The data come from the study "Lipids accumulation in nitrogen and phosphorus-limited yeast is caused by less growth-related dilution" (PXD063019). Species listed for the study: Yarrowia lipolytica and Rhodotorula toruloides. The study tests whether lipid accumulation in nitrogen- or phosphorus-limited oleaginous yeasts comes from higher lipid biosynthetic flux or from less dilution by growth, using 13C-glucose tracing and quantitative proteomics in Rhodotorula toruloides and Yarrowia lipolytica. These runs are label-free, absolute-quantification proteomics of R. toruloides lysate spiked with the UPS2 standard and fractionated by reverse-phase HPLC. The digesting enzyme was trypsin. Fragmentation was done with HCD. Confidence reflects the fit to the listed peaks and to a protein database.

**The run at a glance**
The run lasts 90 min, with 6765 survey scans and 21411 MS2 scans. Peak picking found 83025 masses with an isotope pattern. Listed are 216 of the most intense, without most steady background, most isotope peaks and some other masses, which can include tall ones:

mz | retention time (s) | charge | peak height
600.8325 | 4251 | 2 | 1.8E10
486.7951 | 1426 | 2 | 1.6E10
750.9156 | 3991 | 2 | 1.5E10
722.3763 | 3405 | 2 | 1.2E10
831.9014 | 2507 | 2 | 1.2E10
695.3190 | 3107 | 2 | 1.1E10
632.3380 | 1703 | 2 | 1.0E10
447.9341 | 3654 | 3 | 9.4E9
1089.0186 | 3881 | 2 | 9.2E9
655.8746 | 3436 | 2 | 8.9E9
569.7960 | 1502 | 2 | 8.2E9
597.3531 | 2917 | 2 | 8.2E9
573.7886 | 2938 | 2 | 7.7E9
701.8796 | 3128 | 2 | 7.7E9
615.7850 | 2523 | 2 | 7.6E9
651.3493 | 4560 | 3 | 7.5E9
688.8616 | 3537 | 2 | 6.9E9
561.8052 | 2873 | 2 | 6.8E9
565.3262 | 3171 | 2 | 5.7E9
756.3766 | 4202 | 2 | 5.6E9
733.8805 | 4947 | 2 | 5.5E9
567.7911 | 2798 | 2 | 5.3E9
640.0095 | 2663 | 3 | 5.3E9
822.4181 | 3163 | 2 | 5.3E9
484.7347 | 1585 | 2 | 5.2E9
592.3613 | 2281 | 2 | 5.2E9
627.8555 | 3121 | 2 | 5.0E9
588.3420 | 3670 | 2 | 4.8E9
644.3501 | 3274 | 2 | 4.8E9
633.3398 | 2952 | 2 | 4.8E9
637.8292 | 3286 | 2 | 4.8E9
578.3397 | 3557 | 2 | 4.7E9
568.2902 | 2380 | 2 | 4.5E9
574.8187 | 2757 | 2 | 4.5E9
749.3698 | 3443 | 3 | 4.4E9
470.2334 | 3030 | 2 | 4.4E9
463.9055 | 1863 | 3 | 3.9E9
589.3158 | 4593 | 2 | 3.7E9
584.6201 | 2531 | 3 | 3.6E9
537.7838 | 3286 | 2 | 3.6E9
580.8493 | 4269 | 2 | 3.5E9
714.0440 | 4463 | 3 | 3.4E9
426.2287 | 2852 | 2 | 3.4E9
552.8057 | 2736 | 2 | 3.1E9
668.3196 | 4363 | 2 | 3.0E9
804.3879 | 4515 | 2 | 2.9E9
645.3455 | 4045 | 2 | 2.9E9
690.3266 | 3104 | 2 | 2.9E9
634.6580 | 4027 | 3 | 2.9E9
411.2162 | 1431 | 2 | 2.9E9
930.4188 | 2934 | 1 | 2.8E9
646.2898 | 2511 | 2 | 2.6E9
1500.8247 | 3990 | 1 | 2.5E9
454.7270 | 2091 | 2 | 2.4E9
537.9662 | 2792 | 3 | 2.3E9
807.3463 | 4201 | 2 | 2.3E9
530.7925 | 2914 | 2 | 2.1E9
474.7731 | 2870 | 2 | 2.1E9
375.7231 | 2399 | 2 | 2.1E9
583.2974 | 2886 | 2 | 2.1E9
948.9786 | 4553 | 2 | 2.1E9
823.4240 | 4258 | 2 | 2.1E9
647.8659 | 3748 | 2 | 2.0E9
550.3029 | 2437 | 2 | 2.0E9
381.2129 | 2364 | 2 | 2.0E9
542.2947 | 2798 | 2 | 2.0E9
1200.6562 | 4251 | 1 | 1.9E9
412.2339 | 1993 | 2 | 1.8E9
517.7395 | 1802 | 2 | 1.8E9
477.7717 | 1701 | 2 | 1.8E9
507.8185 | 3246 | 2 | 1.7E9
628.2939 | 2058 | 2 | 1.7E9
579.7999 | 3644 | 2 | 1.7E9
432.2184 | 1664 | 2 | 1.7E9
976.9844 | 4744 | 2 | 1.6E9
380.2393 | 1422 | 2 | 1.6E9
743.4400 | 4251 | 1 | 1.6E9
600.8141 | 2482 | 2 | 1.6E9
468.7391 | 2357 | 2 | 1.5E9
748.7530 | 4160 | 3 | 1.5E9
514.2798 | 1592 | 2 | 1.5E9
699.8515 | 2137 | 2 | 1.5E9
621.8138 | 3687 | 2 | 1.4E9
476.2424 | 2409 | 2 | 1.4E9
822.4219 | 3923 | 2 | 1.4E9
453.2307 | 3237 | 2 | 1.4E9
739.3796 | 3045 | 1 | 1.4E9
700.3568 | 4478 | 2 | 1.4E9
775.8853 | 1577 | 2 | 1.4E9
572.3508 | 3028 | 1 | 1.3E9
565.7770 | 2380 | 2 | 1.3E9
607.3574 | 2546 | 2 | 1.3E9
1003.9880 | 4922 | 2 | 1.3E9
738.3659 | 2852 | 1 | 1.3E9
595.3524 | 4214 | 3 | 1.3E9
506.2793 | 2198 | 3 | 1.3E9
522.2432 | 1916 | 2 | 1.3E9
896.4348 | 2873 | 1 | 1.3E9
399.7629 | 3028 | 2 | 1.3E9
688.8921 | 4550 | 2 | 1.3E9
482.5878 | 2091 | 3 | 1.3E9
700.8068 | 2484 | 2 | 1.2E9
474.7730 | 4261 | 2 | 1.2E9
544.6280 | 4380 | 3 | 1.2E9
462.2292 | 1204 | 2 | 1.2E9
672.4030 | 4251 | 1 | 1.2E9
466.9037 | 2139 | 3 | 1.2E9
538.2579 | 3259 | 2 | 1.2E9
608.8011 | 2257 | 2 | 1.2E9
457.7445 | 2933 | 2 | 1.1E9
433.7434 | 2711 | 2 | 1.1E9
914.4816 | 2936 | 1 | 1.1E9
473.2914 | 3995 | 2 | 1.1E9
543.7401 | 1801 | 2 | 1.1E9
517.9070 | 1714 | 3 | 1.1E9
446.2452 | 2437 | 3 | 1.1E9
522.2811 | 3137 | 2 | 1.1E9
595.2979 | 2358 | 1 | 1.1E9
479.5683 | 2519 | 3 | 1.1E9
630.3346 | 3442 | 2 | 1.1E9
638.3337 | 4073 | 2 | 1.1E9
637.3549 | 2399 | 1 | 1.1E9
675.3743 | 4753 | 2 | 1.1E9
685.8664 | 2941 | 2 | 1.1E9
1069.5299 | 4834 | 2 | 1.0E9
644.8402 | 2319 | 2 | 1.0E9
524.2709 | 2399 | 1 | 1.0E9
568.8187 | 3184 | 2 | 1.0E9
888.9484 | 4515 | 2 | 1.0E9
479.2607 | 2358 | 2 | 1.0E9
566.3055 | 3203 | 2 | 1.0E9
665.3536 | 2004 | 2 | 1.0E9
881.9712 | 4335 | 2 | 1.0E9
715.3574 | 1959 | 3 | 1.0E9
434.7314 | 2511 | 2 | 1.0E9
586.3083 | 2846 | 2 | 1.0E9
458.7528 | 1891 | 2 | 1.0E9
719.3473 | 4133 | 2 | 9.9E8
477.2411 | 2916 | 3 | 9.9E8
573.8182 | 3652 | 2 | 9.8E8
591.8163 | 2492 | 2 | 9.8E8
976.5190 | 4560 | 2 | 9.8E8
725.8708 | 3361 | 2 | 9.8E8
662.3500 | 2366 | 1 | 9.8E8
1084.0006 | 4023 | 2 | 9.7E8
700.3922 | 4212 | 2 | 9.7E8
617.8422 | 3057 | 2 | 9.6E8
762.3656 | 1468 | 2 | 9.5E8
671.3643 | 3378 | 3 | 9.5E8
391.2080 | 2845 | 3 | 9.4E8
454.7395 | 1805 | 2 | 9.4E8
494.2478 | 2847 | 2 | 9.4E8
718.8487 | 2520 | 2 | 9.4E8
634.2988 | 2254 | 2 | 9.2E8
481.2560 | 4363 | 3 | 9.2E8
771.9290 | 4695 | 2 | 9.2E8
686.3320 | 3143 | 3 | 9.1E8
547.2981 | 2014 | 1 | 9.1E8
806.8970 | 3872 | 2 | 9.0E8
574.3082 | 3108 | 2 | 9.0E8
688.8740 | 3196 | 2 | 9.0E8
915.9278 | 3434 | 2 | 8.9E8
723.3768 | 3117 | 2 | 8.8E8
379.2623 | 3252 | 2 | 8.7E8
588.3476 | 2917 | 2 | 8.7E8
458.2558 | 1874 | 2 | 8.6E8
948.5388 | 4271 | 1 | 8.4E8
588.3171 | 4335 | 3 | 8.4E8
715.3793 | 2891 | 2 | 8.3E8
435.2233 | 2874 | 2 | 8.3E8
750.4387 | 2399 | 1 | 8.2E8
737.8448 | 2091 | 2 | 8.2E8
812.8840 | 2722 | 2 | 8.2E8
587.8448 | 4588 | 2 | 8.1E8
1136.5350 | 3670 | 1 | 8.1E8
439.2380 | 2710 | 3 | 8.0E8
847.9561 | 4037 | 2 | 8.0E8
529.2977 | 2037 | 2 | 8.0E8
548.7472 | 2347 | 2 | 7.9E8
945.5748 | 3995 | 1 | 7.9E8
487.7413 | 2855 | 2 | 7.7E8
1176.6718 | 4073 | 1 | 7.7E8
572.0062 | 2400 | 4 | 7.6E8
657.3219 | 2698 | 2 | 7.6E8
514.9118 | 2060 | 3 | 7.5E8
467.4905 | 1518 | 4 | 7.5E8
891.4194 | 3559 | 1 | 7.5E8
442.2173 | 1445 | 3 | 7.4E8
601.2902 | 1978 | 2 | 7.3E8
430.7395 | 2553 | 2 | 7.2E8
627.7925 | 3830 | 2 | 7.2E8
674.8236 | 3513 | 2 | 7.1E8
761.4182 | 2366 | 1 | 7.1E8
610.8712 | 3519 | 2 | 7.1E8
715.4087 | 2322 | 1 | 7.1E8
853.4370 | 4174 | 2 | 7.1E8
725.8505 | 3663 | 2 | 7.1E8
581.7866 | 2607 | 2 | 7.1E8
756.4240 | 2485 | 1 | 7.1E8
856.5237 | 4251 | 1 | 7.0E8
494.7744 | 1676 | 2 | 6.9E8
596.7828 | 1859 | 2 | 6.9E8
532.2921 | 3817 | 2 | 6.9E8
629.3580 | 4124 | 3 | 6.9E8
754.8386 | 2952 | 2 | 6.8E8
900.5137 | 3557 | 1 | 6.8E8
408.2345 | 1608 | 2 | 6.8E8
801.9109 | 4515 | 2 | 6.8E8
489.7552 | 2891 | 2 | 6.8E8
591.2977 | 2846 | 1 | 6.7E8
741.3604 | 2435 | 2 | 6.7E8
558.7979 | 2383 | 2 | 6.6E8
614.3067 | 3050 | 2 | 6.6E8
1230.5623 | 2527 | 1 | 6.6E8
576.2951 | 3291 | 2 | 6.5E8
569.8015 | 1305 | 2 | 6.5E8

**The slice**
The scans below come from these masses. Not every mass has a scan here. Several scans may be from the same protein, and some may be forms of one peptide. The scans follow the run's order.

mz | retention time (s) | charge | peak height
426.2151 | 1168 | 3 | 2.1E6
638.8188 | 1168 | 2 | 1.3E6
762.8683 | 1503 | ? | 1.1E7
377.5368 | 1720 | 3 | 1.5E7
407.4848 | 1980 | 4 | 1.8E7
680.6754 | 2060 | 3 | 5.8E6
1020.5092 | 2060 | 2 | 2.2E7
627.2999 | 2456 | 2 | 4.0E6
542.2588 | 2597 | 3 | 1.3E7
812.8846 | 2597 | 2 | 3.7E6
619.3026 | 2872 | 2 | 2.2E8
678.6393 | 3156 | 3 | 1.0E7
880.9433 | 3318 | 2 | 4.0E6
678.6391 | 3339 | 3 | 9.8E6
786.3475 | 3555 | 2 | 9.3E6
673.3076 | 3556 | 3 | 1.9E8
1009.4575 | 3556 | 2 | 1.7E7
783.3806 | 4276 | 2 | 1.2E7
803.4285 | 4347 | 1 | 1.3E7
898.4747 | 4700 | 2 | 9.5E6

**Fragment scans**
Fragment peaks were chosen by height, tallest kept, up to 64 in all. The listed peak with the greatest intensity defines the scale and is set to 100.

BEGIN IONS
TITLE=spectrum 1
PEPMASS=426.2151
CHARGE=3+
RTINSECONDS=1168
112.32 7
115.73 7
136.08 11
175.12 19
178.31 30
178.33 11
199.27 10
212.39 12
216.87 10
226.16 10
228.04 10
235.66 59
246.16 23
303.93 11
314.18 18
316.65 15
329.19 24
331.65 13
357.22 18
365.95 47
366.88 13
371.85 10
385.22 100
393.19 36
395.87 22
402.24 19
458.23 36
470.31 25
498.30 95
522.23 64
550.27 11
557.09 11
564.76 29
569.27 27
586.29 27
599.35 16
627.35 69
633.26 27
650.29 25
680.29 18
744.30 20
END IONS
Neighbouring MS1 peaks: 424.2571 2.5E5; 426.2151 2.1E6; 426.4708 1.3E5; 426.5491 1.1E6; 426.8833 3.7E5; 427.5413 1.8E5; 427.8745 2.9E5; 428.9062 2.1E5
Match: IRDIEQEM[Oxidation]AR
Match probability: 0.99
Other candidates: none in contention
Protein: Developmentally regulated GTP-binding protein 2 (Rt10032_c18g6076, A0A511KNW3)
Annotation:
mz,ion
385.22,b3
498.30,b4
627.35,b5
522.23,y4
458.23,y4-CH4SO
393.19,y3
586.29,y5-CH4SO
633.26,y5-NH3
650.29,y5
470.31,a4
329.19,y3-CH4SO
246.16,y2
175.12,y1
357.22,a3
314.18,b5(2+)
599.35,a5
316.65,y5-H2O(2+)

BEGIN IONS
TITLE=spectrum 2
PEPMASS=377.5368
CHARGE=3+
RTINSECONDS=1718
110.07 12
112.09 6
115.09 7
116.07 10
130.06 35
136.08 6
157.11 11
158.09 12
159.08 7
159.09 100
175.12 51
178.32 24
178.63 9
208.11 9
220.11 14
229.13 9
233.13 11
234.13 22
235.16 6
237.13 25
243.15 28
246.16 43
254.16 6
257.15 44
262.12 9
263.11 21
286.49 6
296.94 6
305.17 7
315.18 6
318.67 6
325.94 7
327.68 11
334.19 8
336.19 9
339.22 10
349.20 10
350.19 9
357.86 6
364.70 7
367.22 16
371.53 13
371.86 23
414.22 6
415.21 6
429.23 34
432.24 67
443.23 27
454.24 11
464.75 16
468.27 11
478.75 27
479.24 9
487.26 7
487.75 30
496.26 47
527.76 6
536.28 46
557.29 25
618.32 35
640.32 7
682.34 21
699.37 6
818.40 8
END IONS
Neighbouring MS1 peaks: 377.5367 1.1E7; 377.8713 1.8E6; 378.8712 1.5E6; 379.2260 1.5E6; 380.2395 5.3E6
Match: RRAEWWAR
Match probability: 0.99
Other candidates: none in contention
Protein: Early meiotic induction protein 1 (FGENESH: predicted gene_6.154, A0A0K3CJN1)
Annotation:
mz,ion
159.09,imm. W
432.24,y3
175.12,y1
496.26,b4-NH3
257.15,b4(2+)
246.16,y2
618.32,y4
487.75,y7(2+)
443.23,b6(2+)
478.75,b7(2+)
371.86,p-NH3(3+)
682.34,b5-NH3
367.22,b3-NH3
371.53,p-H2O(3+)
158.09,y1-NH3
157.11,b2(2+)
229.13,y2-NH3
208.11,y3-NH3(2+)
479.24,y7-NH3(2+)
350.19,b5(2+)
818.40,y6
112.09,imm. R-NH3
699.37,b5
415.21,y3-NH3

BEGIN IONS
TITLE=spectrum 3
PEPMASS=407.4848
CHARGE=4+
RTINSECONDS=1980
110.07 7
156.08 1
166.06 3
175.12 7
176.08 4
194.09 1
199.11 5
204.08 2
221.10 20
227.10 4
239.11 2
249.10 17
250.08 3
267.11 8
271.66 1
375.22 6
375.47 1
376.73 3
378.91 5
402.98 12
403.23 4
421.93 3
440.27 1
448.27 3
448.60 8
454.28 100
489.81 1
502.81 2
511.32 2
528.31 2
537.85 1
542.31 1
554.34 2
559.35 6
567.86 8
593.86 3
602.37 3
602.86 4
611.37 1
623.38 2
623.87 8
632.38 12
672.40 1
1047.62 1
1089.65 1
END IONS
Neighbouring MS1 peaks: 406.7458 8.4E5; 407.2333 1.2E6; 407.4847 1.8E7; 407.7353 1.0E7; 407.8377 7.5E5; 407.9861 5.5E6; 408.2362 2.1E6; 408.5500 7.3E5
Match: EHPELLRPLPNRR
Match probability: 0.95
Other candidates: none in contention
Protein: FGENESH: predicted gene_12.102 protein (FGENESH: predicted gene_12.102, A0A0K3CSB8)
Annotation:
mz,ion
454.28,y11(3+)
249.10,b2-H2O
402.98,p-H2O(4+)
632.38,y10(2+)
267.11,b2
567.86,y9(2+)
623.87,y10-NH3(2+)
175.12,y1
110.07,imm. H
375.22,y12(4+)
559.35,y9-NH3(2+)
378.91,y9(3+)
199.11,internal PE-CO
403.23,p-H2O(4+) M+1
227.10,internal PE
421.93,y10(3+)
376.73,y6(2+)
502.81,y8-NH3(2+)
239.11,a2
511.32,y8(2+)
623.38,y10-H2O(2+)
375.47,y12(4+) M+1
672.40,y11-NH3(2+)
542.31,y4
271.66,y4(2+)

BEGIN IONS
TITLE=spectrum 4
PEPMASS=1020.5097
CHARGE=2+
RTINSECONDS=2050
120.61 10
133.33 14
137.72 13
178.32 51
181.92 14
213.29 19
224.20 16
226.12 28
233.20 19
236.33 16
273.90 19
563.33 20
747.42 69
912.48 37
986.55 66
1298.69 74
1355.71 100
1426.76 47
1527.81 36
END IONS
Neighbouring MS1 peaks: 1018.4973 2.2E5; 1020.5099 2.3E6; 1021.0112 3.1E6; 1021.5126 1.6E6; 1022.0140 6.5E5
Match: ESPQATAGPSQPAAPSPPPPR
Match probability: 0.90
Other candidates: none in contention
Protein: Early meiotic induction protein 1 (FGENESH: predicted gene_6.154, A0A0K3CJN1)
Annotation:
mz,ion
1355.71,y14
1298.69,y13
747.42,y7
986.55,y10
1426.76,y15
912.48,y19(2+)
1527.81,y16
226.12,internal PQ
563.33,y5

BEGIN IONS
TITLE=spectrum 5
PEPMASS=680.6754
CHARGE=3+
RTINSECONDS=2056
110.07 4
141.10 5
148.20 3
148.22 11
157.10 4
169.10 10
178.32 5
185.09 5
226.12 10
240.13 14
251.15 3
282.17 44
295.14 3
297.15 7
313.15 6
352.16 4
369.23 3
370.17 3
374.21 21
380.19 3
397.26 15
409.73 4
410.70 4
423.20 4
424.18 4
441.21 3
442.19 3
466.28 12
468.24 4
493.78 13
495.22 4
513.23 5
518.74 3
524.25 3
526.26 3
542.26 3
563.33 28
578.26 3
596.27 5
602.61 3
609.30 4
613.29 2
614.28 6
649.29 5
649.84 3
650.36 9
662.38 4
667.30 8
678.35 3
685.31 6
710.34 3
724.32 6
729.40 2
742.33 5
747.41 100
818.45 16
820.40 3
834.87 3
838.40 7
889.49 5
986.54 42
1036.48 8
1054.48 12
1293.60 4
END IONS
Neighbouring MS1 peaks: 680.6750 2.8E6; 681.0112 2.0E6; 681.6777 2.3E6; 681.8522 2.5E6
The same neutral mass as scan 4, in a different charge state and at about the same time. The peaks in common include scan 4's y5, y7 and y10.
Match: ESPQATAGPSQPAAPSPPPPR
Match probability: 0.99
Other candidates: none in contention
Protein: Early meiotic induction protein 1 (FGENESH: predicted gene_6.154, A0A0K3CJN1)
Annotation:
mz,ion
747.41,y7
282.17,y5(2+)
986.54,y10
563.33,y5
374.21,y7(2+)
818.45,y8
240.13,internal PAA
493.78,y10(2+)
1054.48,b11
466.28,y4
169.10,internal PA
226.12,internal PQ
650.36,y6
1036.48,b11-H2O
667.30,b7-H2O
297.15,internal PQA
313.15,internal SPQ
685.31,b7
614.28,b6
724.32,b8-H2O
141.10,internal PA-CO
596.27,b6-H2O
513.23,b5
889.49,y9
742.33,b8
185.09,internal SP
157.10,internal SP-CO
409.73,y8(2+)
495.22,b5-H2O
424.18,b4-H2O
1293.60,b14
295.14,internal SPQ-H2O
370.17,internal GPSQ
649.84,y13(2+)
442.19,b4
678.35,y14(2+)
369.23,y3
729.40,y7-H2O

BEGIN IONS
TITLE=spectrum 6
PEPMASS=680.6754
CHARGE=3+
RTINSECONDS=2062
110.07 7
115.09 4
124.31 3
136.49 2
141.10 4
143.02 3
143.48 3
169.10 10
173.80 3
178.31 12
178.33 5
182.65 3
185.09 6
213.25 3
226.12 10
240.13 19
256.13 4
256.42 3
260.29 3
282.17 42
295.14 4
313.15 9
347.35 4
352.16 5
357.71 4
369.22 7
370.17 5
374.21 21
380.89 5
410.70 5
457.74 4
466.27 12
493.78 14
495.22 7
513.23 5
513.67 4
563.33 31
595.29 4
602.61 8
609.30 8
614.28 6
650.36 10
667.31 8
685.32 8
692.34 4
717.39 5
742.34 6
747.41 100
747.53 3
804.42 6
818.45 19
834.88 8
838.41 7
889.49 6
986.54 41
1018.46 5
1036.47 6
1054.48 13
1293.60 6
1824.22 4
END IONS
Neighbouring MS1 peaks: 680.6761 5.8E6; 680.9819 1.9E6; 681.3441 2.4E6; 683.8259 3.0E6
Same precursor as scan 5 and at about the same time. Shared peaks include that scan's y5(2+), y6, y7, y7(2+), y8, y9, y10 and y10(2+).
Match: ESPQATAGPSQPAAPSPPPPR
Match probability: 0.99
Other candidates: none in contention
Protein: Early meiotic induction protein 1 (FGENESH: predicted gene_6.154, A0A0K3CJN1)
Annotation:
mz,ion
747.41,y7
282.17,y5(2+)
986.54,y10
563.33,y5
374.21,y7(2+)
240.13,internal PAA
818.45,y8
493.78,y10(2+)
1054.48,b11
466.27,y4
226.12,internal PQ
169.10,internal PA
650.36,y6
313.15,internal SPQ
667.31,b7-H2O
685.32,b7
495.22,b5-H2O
369.22,y3
742.34,b8
614.28,b6
1036.47,b11-H2O
185.09,internal SP
889.49,y9
1293.60,b14
513.23,b5
370.17,internal GPSQ
141.10,internal PA-CO

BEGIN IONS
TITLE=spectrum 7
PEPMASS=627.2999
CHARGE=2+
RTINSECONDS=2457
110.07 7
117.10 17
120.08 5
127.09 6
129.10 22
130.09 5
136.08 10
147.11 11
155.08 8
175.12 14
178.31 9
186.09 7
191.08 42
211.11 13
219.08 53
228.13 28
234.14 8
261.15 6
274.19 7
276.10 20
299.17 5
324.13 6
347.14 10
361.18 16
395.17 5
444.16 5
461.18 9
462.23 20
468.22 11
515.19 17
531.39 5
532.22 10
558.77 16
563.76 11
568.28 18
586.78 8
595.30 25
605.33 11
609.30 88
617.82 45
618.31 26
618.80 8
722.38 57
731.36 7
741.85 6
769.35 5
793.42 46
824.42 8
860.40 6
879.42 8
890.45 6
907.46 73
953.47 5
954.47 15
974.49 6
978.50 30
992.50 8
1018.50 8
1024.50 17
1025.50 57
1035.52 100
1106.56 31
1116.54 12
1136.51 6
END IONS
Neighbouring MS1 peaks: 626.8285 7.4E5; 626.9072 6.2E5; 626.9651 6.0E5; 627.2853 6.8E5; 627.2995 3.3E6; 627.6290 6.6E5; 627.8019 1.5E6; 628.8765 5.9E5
Match: M[Oxidation]AGANAIFTGER
Match probability: 0.99
Other candidates: none in contention
Protein: biotin synthase (RHTO0S_03e03840g, A0A061ALU0)
Annotation:
mz,ion
1035.52,y10
609.30,y5
907.46,y8
722.38,y6
219.08,b2
793.42,y7
191.08,a2
1106.56,y11
978.50,y9
595.30,p-CH4SO(2+)
276.10,b3
462.23,y4
515.19,b6-NH3
361.18,y3
175.12,y1
468.22,b6-CH4SO
532.22,b6
347.14,b4
461.18,b5
1018.50,y10-NH3
155.08,b2-CH4SO
186.09,internal AN
299.17,internal NAI
120.08,imm. F
444.16,b5-NH3

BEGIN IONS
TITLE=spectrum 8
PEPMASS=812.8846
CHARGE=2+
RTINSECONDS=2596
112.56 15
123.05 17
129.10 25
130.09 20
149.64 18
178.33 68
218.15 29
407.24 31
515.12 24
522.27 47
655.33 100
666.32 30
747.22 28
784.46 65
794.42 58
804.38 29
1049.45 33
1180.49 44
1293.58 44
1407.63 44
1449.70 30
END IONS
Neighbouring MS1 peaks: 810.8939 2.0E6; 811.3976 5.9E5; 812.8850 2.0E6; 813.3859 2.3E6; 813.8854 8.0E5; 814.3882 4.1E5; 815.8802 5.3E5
Match: AEDVREDYAMLNAK
Match probability: 0.90
Other candidates: none in contention
Protein: Alpha/Beta hydrolase fold (AAT19DRAFT_11473, A0A2S9ZWW3)
Annotation:
mz,ion
655.33,y11(2+)
1293.58,b11
1180.49,b10
1049.45,b9
218.15,y2
129.10,y1-H2O
130.09,y1-NH3

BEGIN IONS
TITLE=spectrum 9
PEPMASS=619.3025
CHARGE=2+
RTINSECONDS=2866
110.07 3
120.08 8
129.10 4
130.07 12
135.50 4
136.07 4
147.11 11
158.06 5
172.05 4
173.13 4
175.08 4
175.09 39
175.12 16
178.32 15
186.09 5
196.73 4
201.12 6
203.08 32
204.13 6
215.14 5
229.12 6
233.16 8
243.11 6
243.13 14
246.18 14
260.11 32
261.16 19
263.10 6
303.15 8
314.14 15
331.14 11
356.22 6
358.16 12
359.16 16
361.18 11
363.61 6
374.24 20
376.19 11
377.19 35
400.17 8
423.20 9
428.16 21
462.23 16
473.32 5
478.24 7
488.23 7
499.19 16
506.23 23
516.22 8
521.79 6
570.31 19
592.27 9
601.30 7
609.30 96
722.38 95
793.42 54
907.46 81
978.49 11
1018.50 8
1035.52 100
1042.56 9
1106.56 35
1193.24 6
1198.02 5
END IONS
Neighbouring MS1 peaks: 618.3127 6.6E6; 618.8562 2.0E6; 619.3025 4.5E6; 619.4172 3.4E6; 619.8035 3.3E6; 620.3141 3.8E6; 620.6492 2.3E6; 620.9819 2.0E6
Compared with scan 7, this peptide measures about 15.99 Da lighter. The peaks in common include scan 7's y4, y5, y6, y7, y8, y9, y10 and y11. Shifted by that mass: scan 7's b2 to 203.08, b3 to 260.11, b4 to 331.14, b6 to 516.22.
Match: MAGANAIFTGER
Match probability: 0.99
Other candidates: none in contention
Protein: biotin synthase (RHTO0S_03e03840g, A0A061ALU0)
Annotation:
mz,ion
1035.52,y10
609.30,y5
722.38,y6
907.46,y8
793.42,y7
175.09,a2
1106.56,y11
260.11,b3
203.08,b2
428.16,b5-NH3
261.16,internal IF
499.19,b6-NH3
462.23,y4
175.12,y1
314.14,internal AGAN
978.49,y9
361.18,y3
331.14,b4
592.27,y5-NH3
516.22,b6
303.15,a4
233.16,internal IF-CO
120.08,imm. F
488.23,a6
243.11,internal GAN
186.09,internal AN

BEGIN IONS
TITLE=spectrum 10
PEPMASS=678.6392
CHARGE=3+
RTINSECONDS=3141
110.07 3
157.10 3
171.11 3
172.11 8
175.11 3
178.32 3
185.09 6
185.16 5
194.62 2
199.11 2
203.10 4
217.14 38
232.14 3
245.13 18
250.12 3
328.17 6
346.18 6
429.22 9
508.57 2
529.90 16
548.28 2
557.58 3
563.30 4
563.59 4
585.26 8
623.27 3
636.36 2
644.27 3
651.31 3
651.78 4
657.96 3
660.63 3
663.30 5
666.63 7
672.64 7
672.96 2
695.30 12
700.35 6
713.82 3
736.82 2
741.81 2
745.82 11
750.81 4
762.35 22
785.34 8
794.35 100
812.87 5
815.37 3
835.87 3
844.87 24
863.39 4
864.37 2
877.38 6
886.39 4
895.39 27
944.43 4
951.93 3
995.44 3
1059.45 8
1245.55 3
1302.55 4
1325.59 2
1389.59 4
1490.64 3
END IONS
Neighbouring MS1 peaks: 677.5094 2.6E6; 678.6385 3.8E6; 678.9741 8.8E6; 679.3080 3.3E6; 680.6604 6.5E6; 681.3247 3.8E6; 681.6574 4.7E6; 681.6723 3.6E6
Match: MLTTPTSGWDEDHAM[Oxidation]LGR
Match probability: 0.99
Other candidates: none in contention
Protein: biotin synthase (RHTO0S_03e03840g, A0A061ALU0)
Annotation:
mz,ion
794.35,y14(2+)
217.14,a2
895.39,y16(2+)
844.87,y15(2+)
762.35,y14-CH4SO(2+)
245.13,b2
695.30,y12(2+)
745.82,y13(2+)
429.22,b4-H2O
1059.45,y9
785.34,y14-H2O(2+)
672.64,p-H2O(3+)
185.09,internal TT-H2O
328.17,b3-H2O
700.35,y6
346.18,b3
812.87,y15-CH4SO(2+)
663.30,y12-CH4SO(2+)
563.30,y5
944.43,y8
1389.59,y12
1302.55,y11
651.78,y11(2+)
203.10,internal TT
563.59,y15(3+)
886.39,y16-H2O(2+)
863.39,y16-CH4SO(2+)
951.93,y17(2+)
713.82,y13-CH4SO(2+)
835.87,y15-H2O(2+)
623.27,y10(2+)
1245.55,y10
171.11,internal LG
232.14,y2
175.11,internal TT-CO
110.07,imm. H
1490.64,y13
815.37,y7
636.36,y6-CH4SO
672.96,p-NH3(3+)
199.11,internal TP
736.82,y13-H2O(2+)
1325.59,y12-CH4SO

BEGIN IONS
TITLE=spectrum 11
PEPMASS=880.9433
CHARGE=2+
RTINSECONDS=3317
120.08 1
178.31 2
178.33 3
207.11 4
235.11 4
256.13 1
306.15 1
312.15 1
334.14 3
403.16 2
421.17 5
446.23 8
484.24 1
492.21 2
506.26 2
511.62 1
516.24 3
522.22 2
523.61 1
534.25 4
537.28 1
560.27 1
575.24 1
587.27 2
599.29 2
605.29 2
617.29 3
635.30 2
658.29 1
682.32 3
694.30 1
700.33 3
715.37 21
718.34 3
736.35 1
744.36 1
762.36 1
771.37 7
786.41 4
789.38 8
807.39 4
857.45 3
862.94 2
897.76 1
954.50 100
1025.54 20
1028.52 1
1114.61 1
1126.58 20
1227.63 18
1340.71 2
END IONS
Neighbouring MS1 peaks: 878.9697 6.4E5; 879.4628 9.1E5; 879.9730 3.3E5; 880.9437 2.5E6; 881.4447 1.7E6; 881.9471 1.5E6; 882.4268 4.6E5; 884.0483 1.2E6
Match: SFADLTTAPAAPATPSSR
Match probability: 0.99
Other candidates: none in contention
Protein: R3H-associated N-terminal domain-containing protein (FGENESH: predicted gene_11.3, A0A0K3CR13)
Annotation:
mz,ion
954.50,y10
715.37,y7
1025.54,y11
1126.58,y12
1227.63,y13
789.38,b8-H2O
446.23,y4
421.17,b4
786.41,y8
534.25,b5
807.39,b8
207.11,a2
235.11,b2
617.29,b6-H2O
516.24,b5-H2O
718.34,b7-H2O
857.45,y9
334.14,internal FAD
506.26,a5
1340.71,y14
635.30,b6
403.16,b4-H2O
736.35,b7
306.15,b3
120.08,imm. F

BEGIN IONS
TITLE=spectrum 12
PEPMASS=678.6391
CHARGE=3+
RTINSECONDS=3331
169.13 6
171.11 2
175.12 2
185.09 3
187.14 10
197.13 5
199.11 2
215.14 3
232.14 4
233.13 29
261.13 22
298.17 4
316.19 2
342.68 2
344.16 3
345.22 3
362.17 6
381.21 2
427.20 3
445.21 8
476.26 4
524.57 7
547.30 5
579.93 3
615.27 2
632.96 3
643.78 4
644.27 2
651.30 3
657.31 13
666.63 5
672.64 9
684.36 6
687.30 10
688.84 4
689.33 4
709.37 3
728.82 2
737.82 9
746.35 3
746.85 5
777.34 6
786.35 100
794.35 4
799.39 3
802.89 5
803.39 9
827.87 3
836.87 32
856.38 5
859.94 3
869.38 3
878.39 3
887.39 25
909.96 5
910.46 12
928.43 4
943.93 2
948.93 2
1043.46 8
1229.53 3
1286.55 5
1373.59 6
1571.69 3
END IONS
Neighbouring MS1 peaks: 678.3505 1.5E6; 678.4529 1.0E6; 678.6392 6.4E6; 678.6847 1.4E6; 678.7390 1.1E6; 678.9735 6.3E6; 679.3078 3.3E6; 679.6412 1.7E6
Match: M[Oxidation]LTTPTSGWDEDHAMLGR
Match probability: 0.99
Other candidates: none in contention
Protein: biotin synthase (RHTO0S_03e03840g, A0A061ALU0)
Annotation:
mz,ion
786.35,y14(2+)
836.87,y15(2+)
233.13,a2
887.39,y16(2+)
261.13,b2
657.31,p-CH4SO(3+)
187.14,internal LT-CO
687.30,y12(2+)
737.82,y13(2+)
672.64,p-H2O(3+)
445.21,b4-H2O
1043.46,y9
362.17,b3
777.34,y14-H2O(2+)
684.36,y6
1373.59,y12
547.30,y5
1286.55,y11
197.13,b2-CH4SO
232.14,y2
298.17,b3-CH4SO
928.43,y8
643.78,y11(2+)
476.26,y4
878.39,y16-H2O(2+)
827.87,y15-H2O(2+)
1229.53,y10
345.22,y3
215.14,internal LT
799.39,y7
1571.69,y14
344.16,b3-H2O
199.11,internal TP
943.93,y17(2+)
728.82,y13-H2O(2+)
175.12,y1
615.27,y10(2+)
342.68,y6(2+)
171.11,internal LG
316.19,internal LTT

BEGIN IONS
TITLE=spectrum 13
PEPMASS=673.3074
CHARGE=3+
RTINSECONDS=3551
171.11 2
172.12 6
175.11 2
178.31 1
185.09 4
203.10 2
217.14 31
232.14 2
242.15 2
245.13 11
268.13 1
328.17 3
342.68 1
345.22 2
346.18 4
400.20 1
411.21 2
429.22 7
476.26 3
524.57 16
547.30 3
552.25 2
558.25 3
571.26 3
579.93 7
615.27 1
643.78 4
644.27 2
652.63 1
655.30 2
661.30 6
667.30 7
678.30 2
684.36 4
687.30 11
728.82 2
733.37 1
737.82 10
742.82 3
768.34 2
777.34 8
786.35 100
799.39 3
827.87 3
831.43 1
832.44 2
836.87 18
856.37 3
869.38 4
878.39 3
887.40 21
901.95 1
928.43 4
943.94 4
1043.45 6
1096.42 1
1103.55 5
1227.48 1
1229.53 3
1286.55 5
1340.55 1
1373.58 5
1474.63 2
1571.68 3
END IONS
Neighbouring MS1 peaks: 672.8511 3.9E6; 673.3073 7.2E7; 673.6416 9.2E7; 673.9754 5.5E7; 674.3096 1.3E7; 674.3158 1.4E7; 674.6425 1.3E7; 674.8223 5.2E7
Compared with scan 12, the neutral mass is about 16.00 Da lighter. Shared peaks include that scan's y12, y12(2+), y13(2+), y14, y14(2+), y15(2+), y16(2+) and y17(2+). Moved by the same mass: that scan's b2 to 245.13, b3 to 346.18.
Match: MLTTPTSGWDEDHAMLGR
Match probability: 0.99
Other candidates: none in contention
Protein: biotin synthase (RHTO0S_03e03840g, A0A061ALU0)
Annotation:
mz,ion
786.35,y14(2+)
217.14,a2
887.40,y16(2+)
836.87,y15(2+)
245.13,b2
687.30,y12(2+)
737.82,y13(2+)
777.34,y14-H2O(2+)
429.22,b4-H2O
667.30,p-H2O(3+)
1043.45,y9
1286.55,y11
1373.58,y12
346.18,b3
684.36,y6
928.43,y8
643.78,y11(2+)
185.09,internal TT-H2O
943.94,y17(2+)
558.25,y15(3+)
328.17,b3-H2O
476.26,y4
1229.53,y10
878.39,y16-H2O(2+)
547.30,y5
827.87,y15-H2O(2+)
799.39,y7
1571.68,y14
232.14,y2
1474.63,y13
203.10,internal TT
175.11,internal TT-CO
728.82,y13-H2O(2+)
644.27,internal PTSGWD
678.30,y12-H2O(2+)
345.22,y3
171.11,internal LG
342.68,y6(2+)
400.20,y7(2+)
615.27,y10(2+)

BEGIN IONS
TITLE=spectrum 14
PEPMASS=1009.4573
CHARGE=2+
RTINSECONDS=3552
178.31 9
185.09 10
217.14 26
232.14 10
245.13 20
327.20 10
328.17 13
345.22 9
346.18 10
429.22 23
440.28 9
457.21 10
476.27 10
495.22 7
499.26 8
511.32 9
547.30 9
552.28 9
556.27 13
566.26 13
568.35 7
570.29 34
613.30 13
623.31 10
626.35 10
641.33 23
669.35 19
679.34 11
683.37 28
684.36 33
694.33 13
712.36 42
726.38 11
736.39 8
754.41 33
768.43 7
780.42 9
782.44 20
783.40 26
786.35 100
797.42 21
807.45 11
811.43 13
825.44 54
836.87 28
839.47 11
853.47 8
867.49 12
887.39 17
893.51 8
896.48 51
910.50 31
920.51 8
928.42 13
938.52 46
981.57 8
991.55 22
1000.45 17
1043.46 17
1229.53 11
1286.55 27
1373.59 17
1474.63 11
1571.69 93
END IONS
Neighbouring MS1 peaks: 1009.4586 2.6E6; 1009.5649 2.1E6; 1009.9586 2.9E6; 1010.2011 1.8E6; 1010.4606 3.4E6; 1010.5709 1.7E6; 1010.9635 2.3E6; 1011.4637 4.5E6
The same neutral mass as scan 13, at another charge and at about the same time. The peaks in common include scan 13's y10, y11, y12, y13, y14, y14(2+), y15(2+) and y16(2+).
Match: MLTTPTSGWDEDHAMLGR
Match probability: 0.99
Other candidates: none in contention
Protein: biotin synthase (RHTO0S_03e03840g, A0A061ALU0)
Annotation:
mz,ion
786.35,y14(2+)
1571.69,y14
684.36,y6
836.87,y15(2+)
1286.55,y11
217.14,a2
429.22,b4-H2O
245.13,b2
1000.45,p-H2O(2+)
1373.59,y12
887.39,y16(2+)
1043.46,y9
928.42,y8
328.17,b3-H2O
1229.53,y10
1474.63,y13
476.27,y4
232.14,y2
346.18,b3
547.30,y5
345.22,y3

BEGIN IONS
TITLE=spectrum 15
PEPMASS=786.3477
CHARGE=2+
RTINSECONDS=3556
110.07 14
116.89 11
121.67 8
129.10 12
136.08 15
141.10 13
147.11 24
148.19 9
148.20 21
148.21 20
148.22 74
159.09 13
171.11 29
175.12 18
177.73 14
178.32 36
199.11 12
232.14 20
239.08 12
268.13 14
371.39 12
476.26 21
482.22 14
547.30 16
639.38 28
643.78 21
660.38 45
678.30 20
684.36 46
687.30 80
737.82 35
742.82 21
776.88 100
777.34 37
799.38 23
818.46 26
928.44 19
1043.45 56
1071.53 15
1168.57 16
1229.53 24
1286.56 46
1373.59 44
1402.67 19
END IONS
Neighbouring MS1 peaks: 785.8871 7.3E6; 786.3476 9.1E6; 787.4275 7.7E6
Compared with scan 14, the neutral mass is about 446.22 Da lighter. The two peak together, so the shorter may have broken off the longer in the ion source. The peaks in common include scan 14's y4, y5, y6, y8, y9, y10, y11 and y12.
Match: PTSGWDEDHAMLGR
Match probability: 0.99
Other candidates: none in contention
Protein: biotin synthase (RHTO0S_03e03840g, A0A061ALU0)
Annotation:
mz,ion
687.30,y12(2+)
1043.45,y9
684.36,y6
1286.56,y11
1373.59,y12
777.34,p-H2O(2+)
737.82,y13(2+)
171.11,a2
1229.53,y10
799.38,y7
476.26,y4
643.78,y11(2+)
678.30,y12-H2O(2+)
232.14,y2
928.44,y8
175.12,y1
547.30,y5
110.07,imm. H
268.13,b3-H2O
159.09,imm. W
199.11,b2

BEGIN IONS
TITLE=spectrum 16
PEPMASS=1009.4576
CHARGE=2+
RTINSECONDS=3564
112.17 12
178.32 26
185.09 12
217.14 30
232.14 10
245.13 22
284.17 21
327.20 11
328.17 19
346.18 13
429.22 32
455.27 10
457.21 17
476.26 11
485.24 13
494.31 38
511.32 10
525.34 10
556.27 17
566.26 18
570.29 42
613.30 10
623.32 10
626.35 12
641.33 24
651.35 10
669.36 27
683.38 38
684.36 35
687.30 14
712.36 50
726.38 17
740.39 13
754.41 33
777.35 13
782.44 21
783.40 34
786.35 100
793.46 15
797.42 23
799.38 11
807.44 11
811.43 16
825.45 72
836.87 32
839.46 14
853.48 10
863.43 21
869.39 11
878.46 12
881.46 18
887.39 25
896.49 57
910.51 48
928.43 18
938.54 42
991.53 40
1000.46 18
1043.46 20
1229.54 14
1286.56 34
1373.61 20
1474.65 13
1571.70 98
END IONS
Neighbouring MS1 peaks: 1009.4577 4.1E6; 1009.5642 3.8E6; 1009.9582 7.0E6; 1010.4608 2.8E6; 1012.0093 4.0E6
The same neutral mass as scan 13, in a different charge state and at about the same time. The peaks in common include scan 13's y11, y12, y12(2+), y13, y14, y14(2+), y15(2+) and y16(2+).
Match: MLTTPTSGWDEDHAMLGR
Match probability: 0.99
Other candidates: none in contention
Protein: biotin synthase (RHTO0S_03e03840g, A0A061ALU0)
Annotation:
mz,ion
786.35,y14(2+)
1571.70,y14
684.36,y6
1286.56,y11
836.87,y15(2+)
429.22,b4-H2O
217.14,a2
887.39,y16(2+)
245.13,b2
1043.46,y9
1373.61,y12
328.17,b3-H2O
928.43,y8
1000.46,p-H2O(2+)
687.30,y12(2+)
1229.54,y10
346.18,b3
1474.65,y13
777.35,y14-H2O(2+)
799.38,y7
476.26,y4
232.14,y2

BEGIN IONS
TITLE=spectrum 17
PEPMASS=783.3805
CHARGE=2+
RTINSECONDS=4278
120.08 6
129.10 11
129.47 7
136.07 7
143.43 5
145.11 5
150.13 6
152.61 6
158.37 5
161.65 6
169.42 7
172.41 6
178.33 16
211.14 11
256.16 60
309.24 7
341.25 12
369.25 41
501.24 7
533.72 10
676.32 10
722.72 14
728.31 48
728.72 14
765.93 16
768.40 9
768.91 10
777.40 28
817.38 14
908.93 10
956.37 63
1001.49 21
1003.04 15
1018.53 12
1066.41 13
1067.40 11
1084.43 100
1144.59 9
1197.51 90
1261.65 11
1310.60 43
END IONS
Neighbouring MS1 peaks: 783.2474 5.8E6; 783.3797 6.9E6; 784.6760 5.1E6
Match: GVVIIQC[Nethylmaleimide]PGC[Nethylmaleimide]GNR
Match probability: 0.90
Other candidates: none in contention
Protein: BY PROTMAP: gi|472581945|gb|EMS19653.1| zinc finger, Zim17-type [Rhodosporidium toruloides NP11] gi|647394992|emb|CDR36228.1| RHTO0S01e17040g1_1 [Rhodosporidium toruloides] (FGENESH: predicted gene_1.776, A0A0K3C8W3)
Annotation:
mz,ion
1084.43,y8
1197.51,y9
956.37,y7
256.16,b3
728.31,y6
1310.60,y10
369.25,b4
341.25,a4
1067.40,y8-NH3
129.10,a2

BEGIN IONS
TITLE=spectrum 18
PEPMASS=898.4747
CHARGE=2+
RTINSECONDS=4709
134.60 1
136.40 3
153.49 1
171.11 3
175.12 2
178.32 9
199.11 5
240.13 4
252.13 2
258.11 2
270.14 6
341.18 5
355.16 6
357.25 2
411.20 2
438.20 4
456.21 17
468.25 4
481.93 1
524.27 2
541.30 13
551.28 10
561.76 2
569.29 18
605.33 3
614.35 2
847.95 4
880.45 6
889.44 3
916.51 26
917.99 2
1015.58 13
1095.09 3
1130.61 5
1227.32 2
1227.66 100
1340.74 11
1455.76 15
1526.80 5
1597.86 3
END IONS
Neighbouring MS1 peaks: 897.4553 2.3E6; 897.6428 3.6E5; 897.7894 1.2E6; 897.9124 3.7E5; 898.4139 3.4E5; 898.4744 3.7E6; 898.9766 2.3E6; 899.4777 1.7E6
Match: TPAADLPDVPTLTELSR
Match probability: 0.99
Other candidates: none in contention
Protein: R3H-associated N-terminal domain-containing protein (FGENESH: predicted gene_11.3, A0A0K3CR13)
Annotation:
mz,ion
1227.66,y11
916.51,y8
569.29,b6
456.21,b5
1455.76,y13
541.30,a6
1015.58,y9
1340.74,y12
551.28,b6-H2O
880.45,b9
270.14,b3
355.16,internal PAAD
341.18,b4
1526.80,y14
199.11,b2
1130.61,y10
847.95,y16(2+)
240.13,internal PAA
438.20,b5-H2O
468.25,internal PAADL
1597.86,y15
171.11,a2
605.33,y5
258.11,internal AAD
252.13,b3-H2O
175.12,y1

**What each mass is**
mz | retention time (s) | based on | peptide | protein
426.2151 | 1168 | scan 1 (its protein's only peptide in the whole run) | IRDIEQEM[Oxidation]AR | Developmentally regulated GTP-binding protein 2 (A0A511KNW3) (rests on one peptide)
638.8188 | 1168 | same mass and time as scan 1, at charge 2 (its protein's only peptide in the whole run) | IRDIEQEM[Oxidation]AR | Developmentally regulated GTP-binding protein 2 (A0A511KNW3) (rests on one peptide)
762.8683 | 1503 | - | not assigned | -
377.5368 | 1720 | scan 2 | RRAEWWAR | Early meiotic induction protein 1 (A0A0K3CJN1)
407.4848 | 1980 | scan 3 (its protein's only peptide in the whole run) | EHPELLRPLPNRR | FGENESH: predicted gene_12.102 protein (A0A0K3CSB8) (rests on one peptide)
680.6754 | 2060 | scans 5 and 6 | ESPQATAGPSQPAAPSPPPPR | Early meiotic induction protein 1 (A0A0K3CJN1)
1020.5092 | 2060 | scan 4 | ESPQATAGPSQPAAPSPPPPR | Early meiotic induction protein 1 (A0A0K3CJN1)
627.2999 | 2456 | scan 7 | M[Oxidation]AGANAIFTGER | biotin synthase (A0A061ALU0)
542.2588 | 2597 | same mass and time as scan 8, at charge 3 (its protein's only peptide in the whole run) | AEDVREDYAMLNAK | Alpha/Beta hydrolase fold (A0A2S9ZWW3) (rests on one peptide)
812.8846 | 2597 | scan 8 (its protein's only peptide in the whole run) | AEDVREDYAMLNAK | Alpha/Beta hydrolase fold (A0A2S9ZWW3) (rests on one peptide)
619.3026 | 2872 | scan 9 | MAGANAIFTGER | biotin synthase (A0A061ALU0)
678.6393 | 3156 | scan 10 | MLTTPTSGWDEDHAM[Oxidation]LGR | biotin synthase (A0A061ALU0)
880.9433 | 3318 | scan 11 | SFADLTTAPAAPATPSSR | R3H-associated N-terminal domain-containing protein (A0A0K3CR13)
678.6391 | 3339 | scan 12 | M[Oxidation]LTTPTSGWDEDHAMLGR | biotin synthase (A0A061ALU0)
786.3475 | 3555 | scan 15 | PTSGWDEDHAMLGR | biotin synthase (A0A061ALU0)
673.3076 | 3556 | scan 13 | MLTTPTSGWDEDHAMLGR | biotin synthase (A0A061ALU0)
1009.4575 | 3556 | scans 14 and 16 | MLTTPTSGWDEDHAMLGR | biotin synthase (A0A061ALU0)
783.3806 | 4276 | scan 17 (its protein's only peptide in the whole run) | GVVIIQC[Nethylmaleimide]PGC[Nethylmaleimide]GNR | BY PROTMAP: gi|472581945|gb|EMS19653.1| zinc finger, Zim17-type [Rhodosporidium toruloides NP11] gi|647394992|emb|CDR36228.1| RHTO0S01e17040g1_1 [Rhodosporidium toruloides] (A0A0K3C8W3) (rests on one peptide)
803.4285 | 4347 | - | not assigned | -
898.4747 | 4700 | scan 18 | TPAADLPDVPTLTELSR | R3H-associated N-terminal domain-containing protein (A0A0K3CR13)

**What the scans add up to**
- Scans 2, 4, 5 and 6: 2 peptides of Early meiotic induction protein 1 (FGENESH: predicted gene_6.154, A0A0K3CJN1). These scans cover residues 8-28 and 111-118 of its 156 residues.
- Scans 7, 9, 10, 12, 13, 14, 15 and 16: 3 peptides of biotin synthase (RHTO0S_03e03840g, A0A061ALU0). These scans cover residues 327-356 of its 410 residues.
- Scans 11 and 18: 2 peptides of R3H-associated N-terminal domain-containing protein (FGENESH: predicted gene_11.3, A0A0K3CR13). These scans cover residues 272-288 and 458-475 of its 591 residues.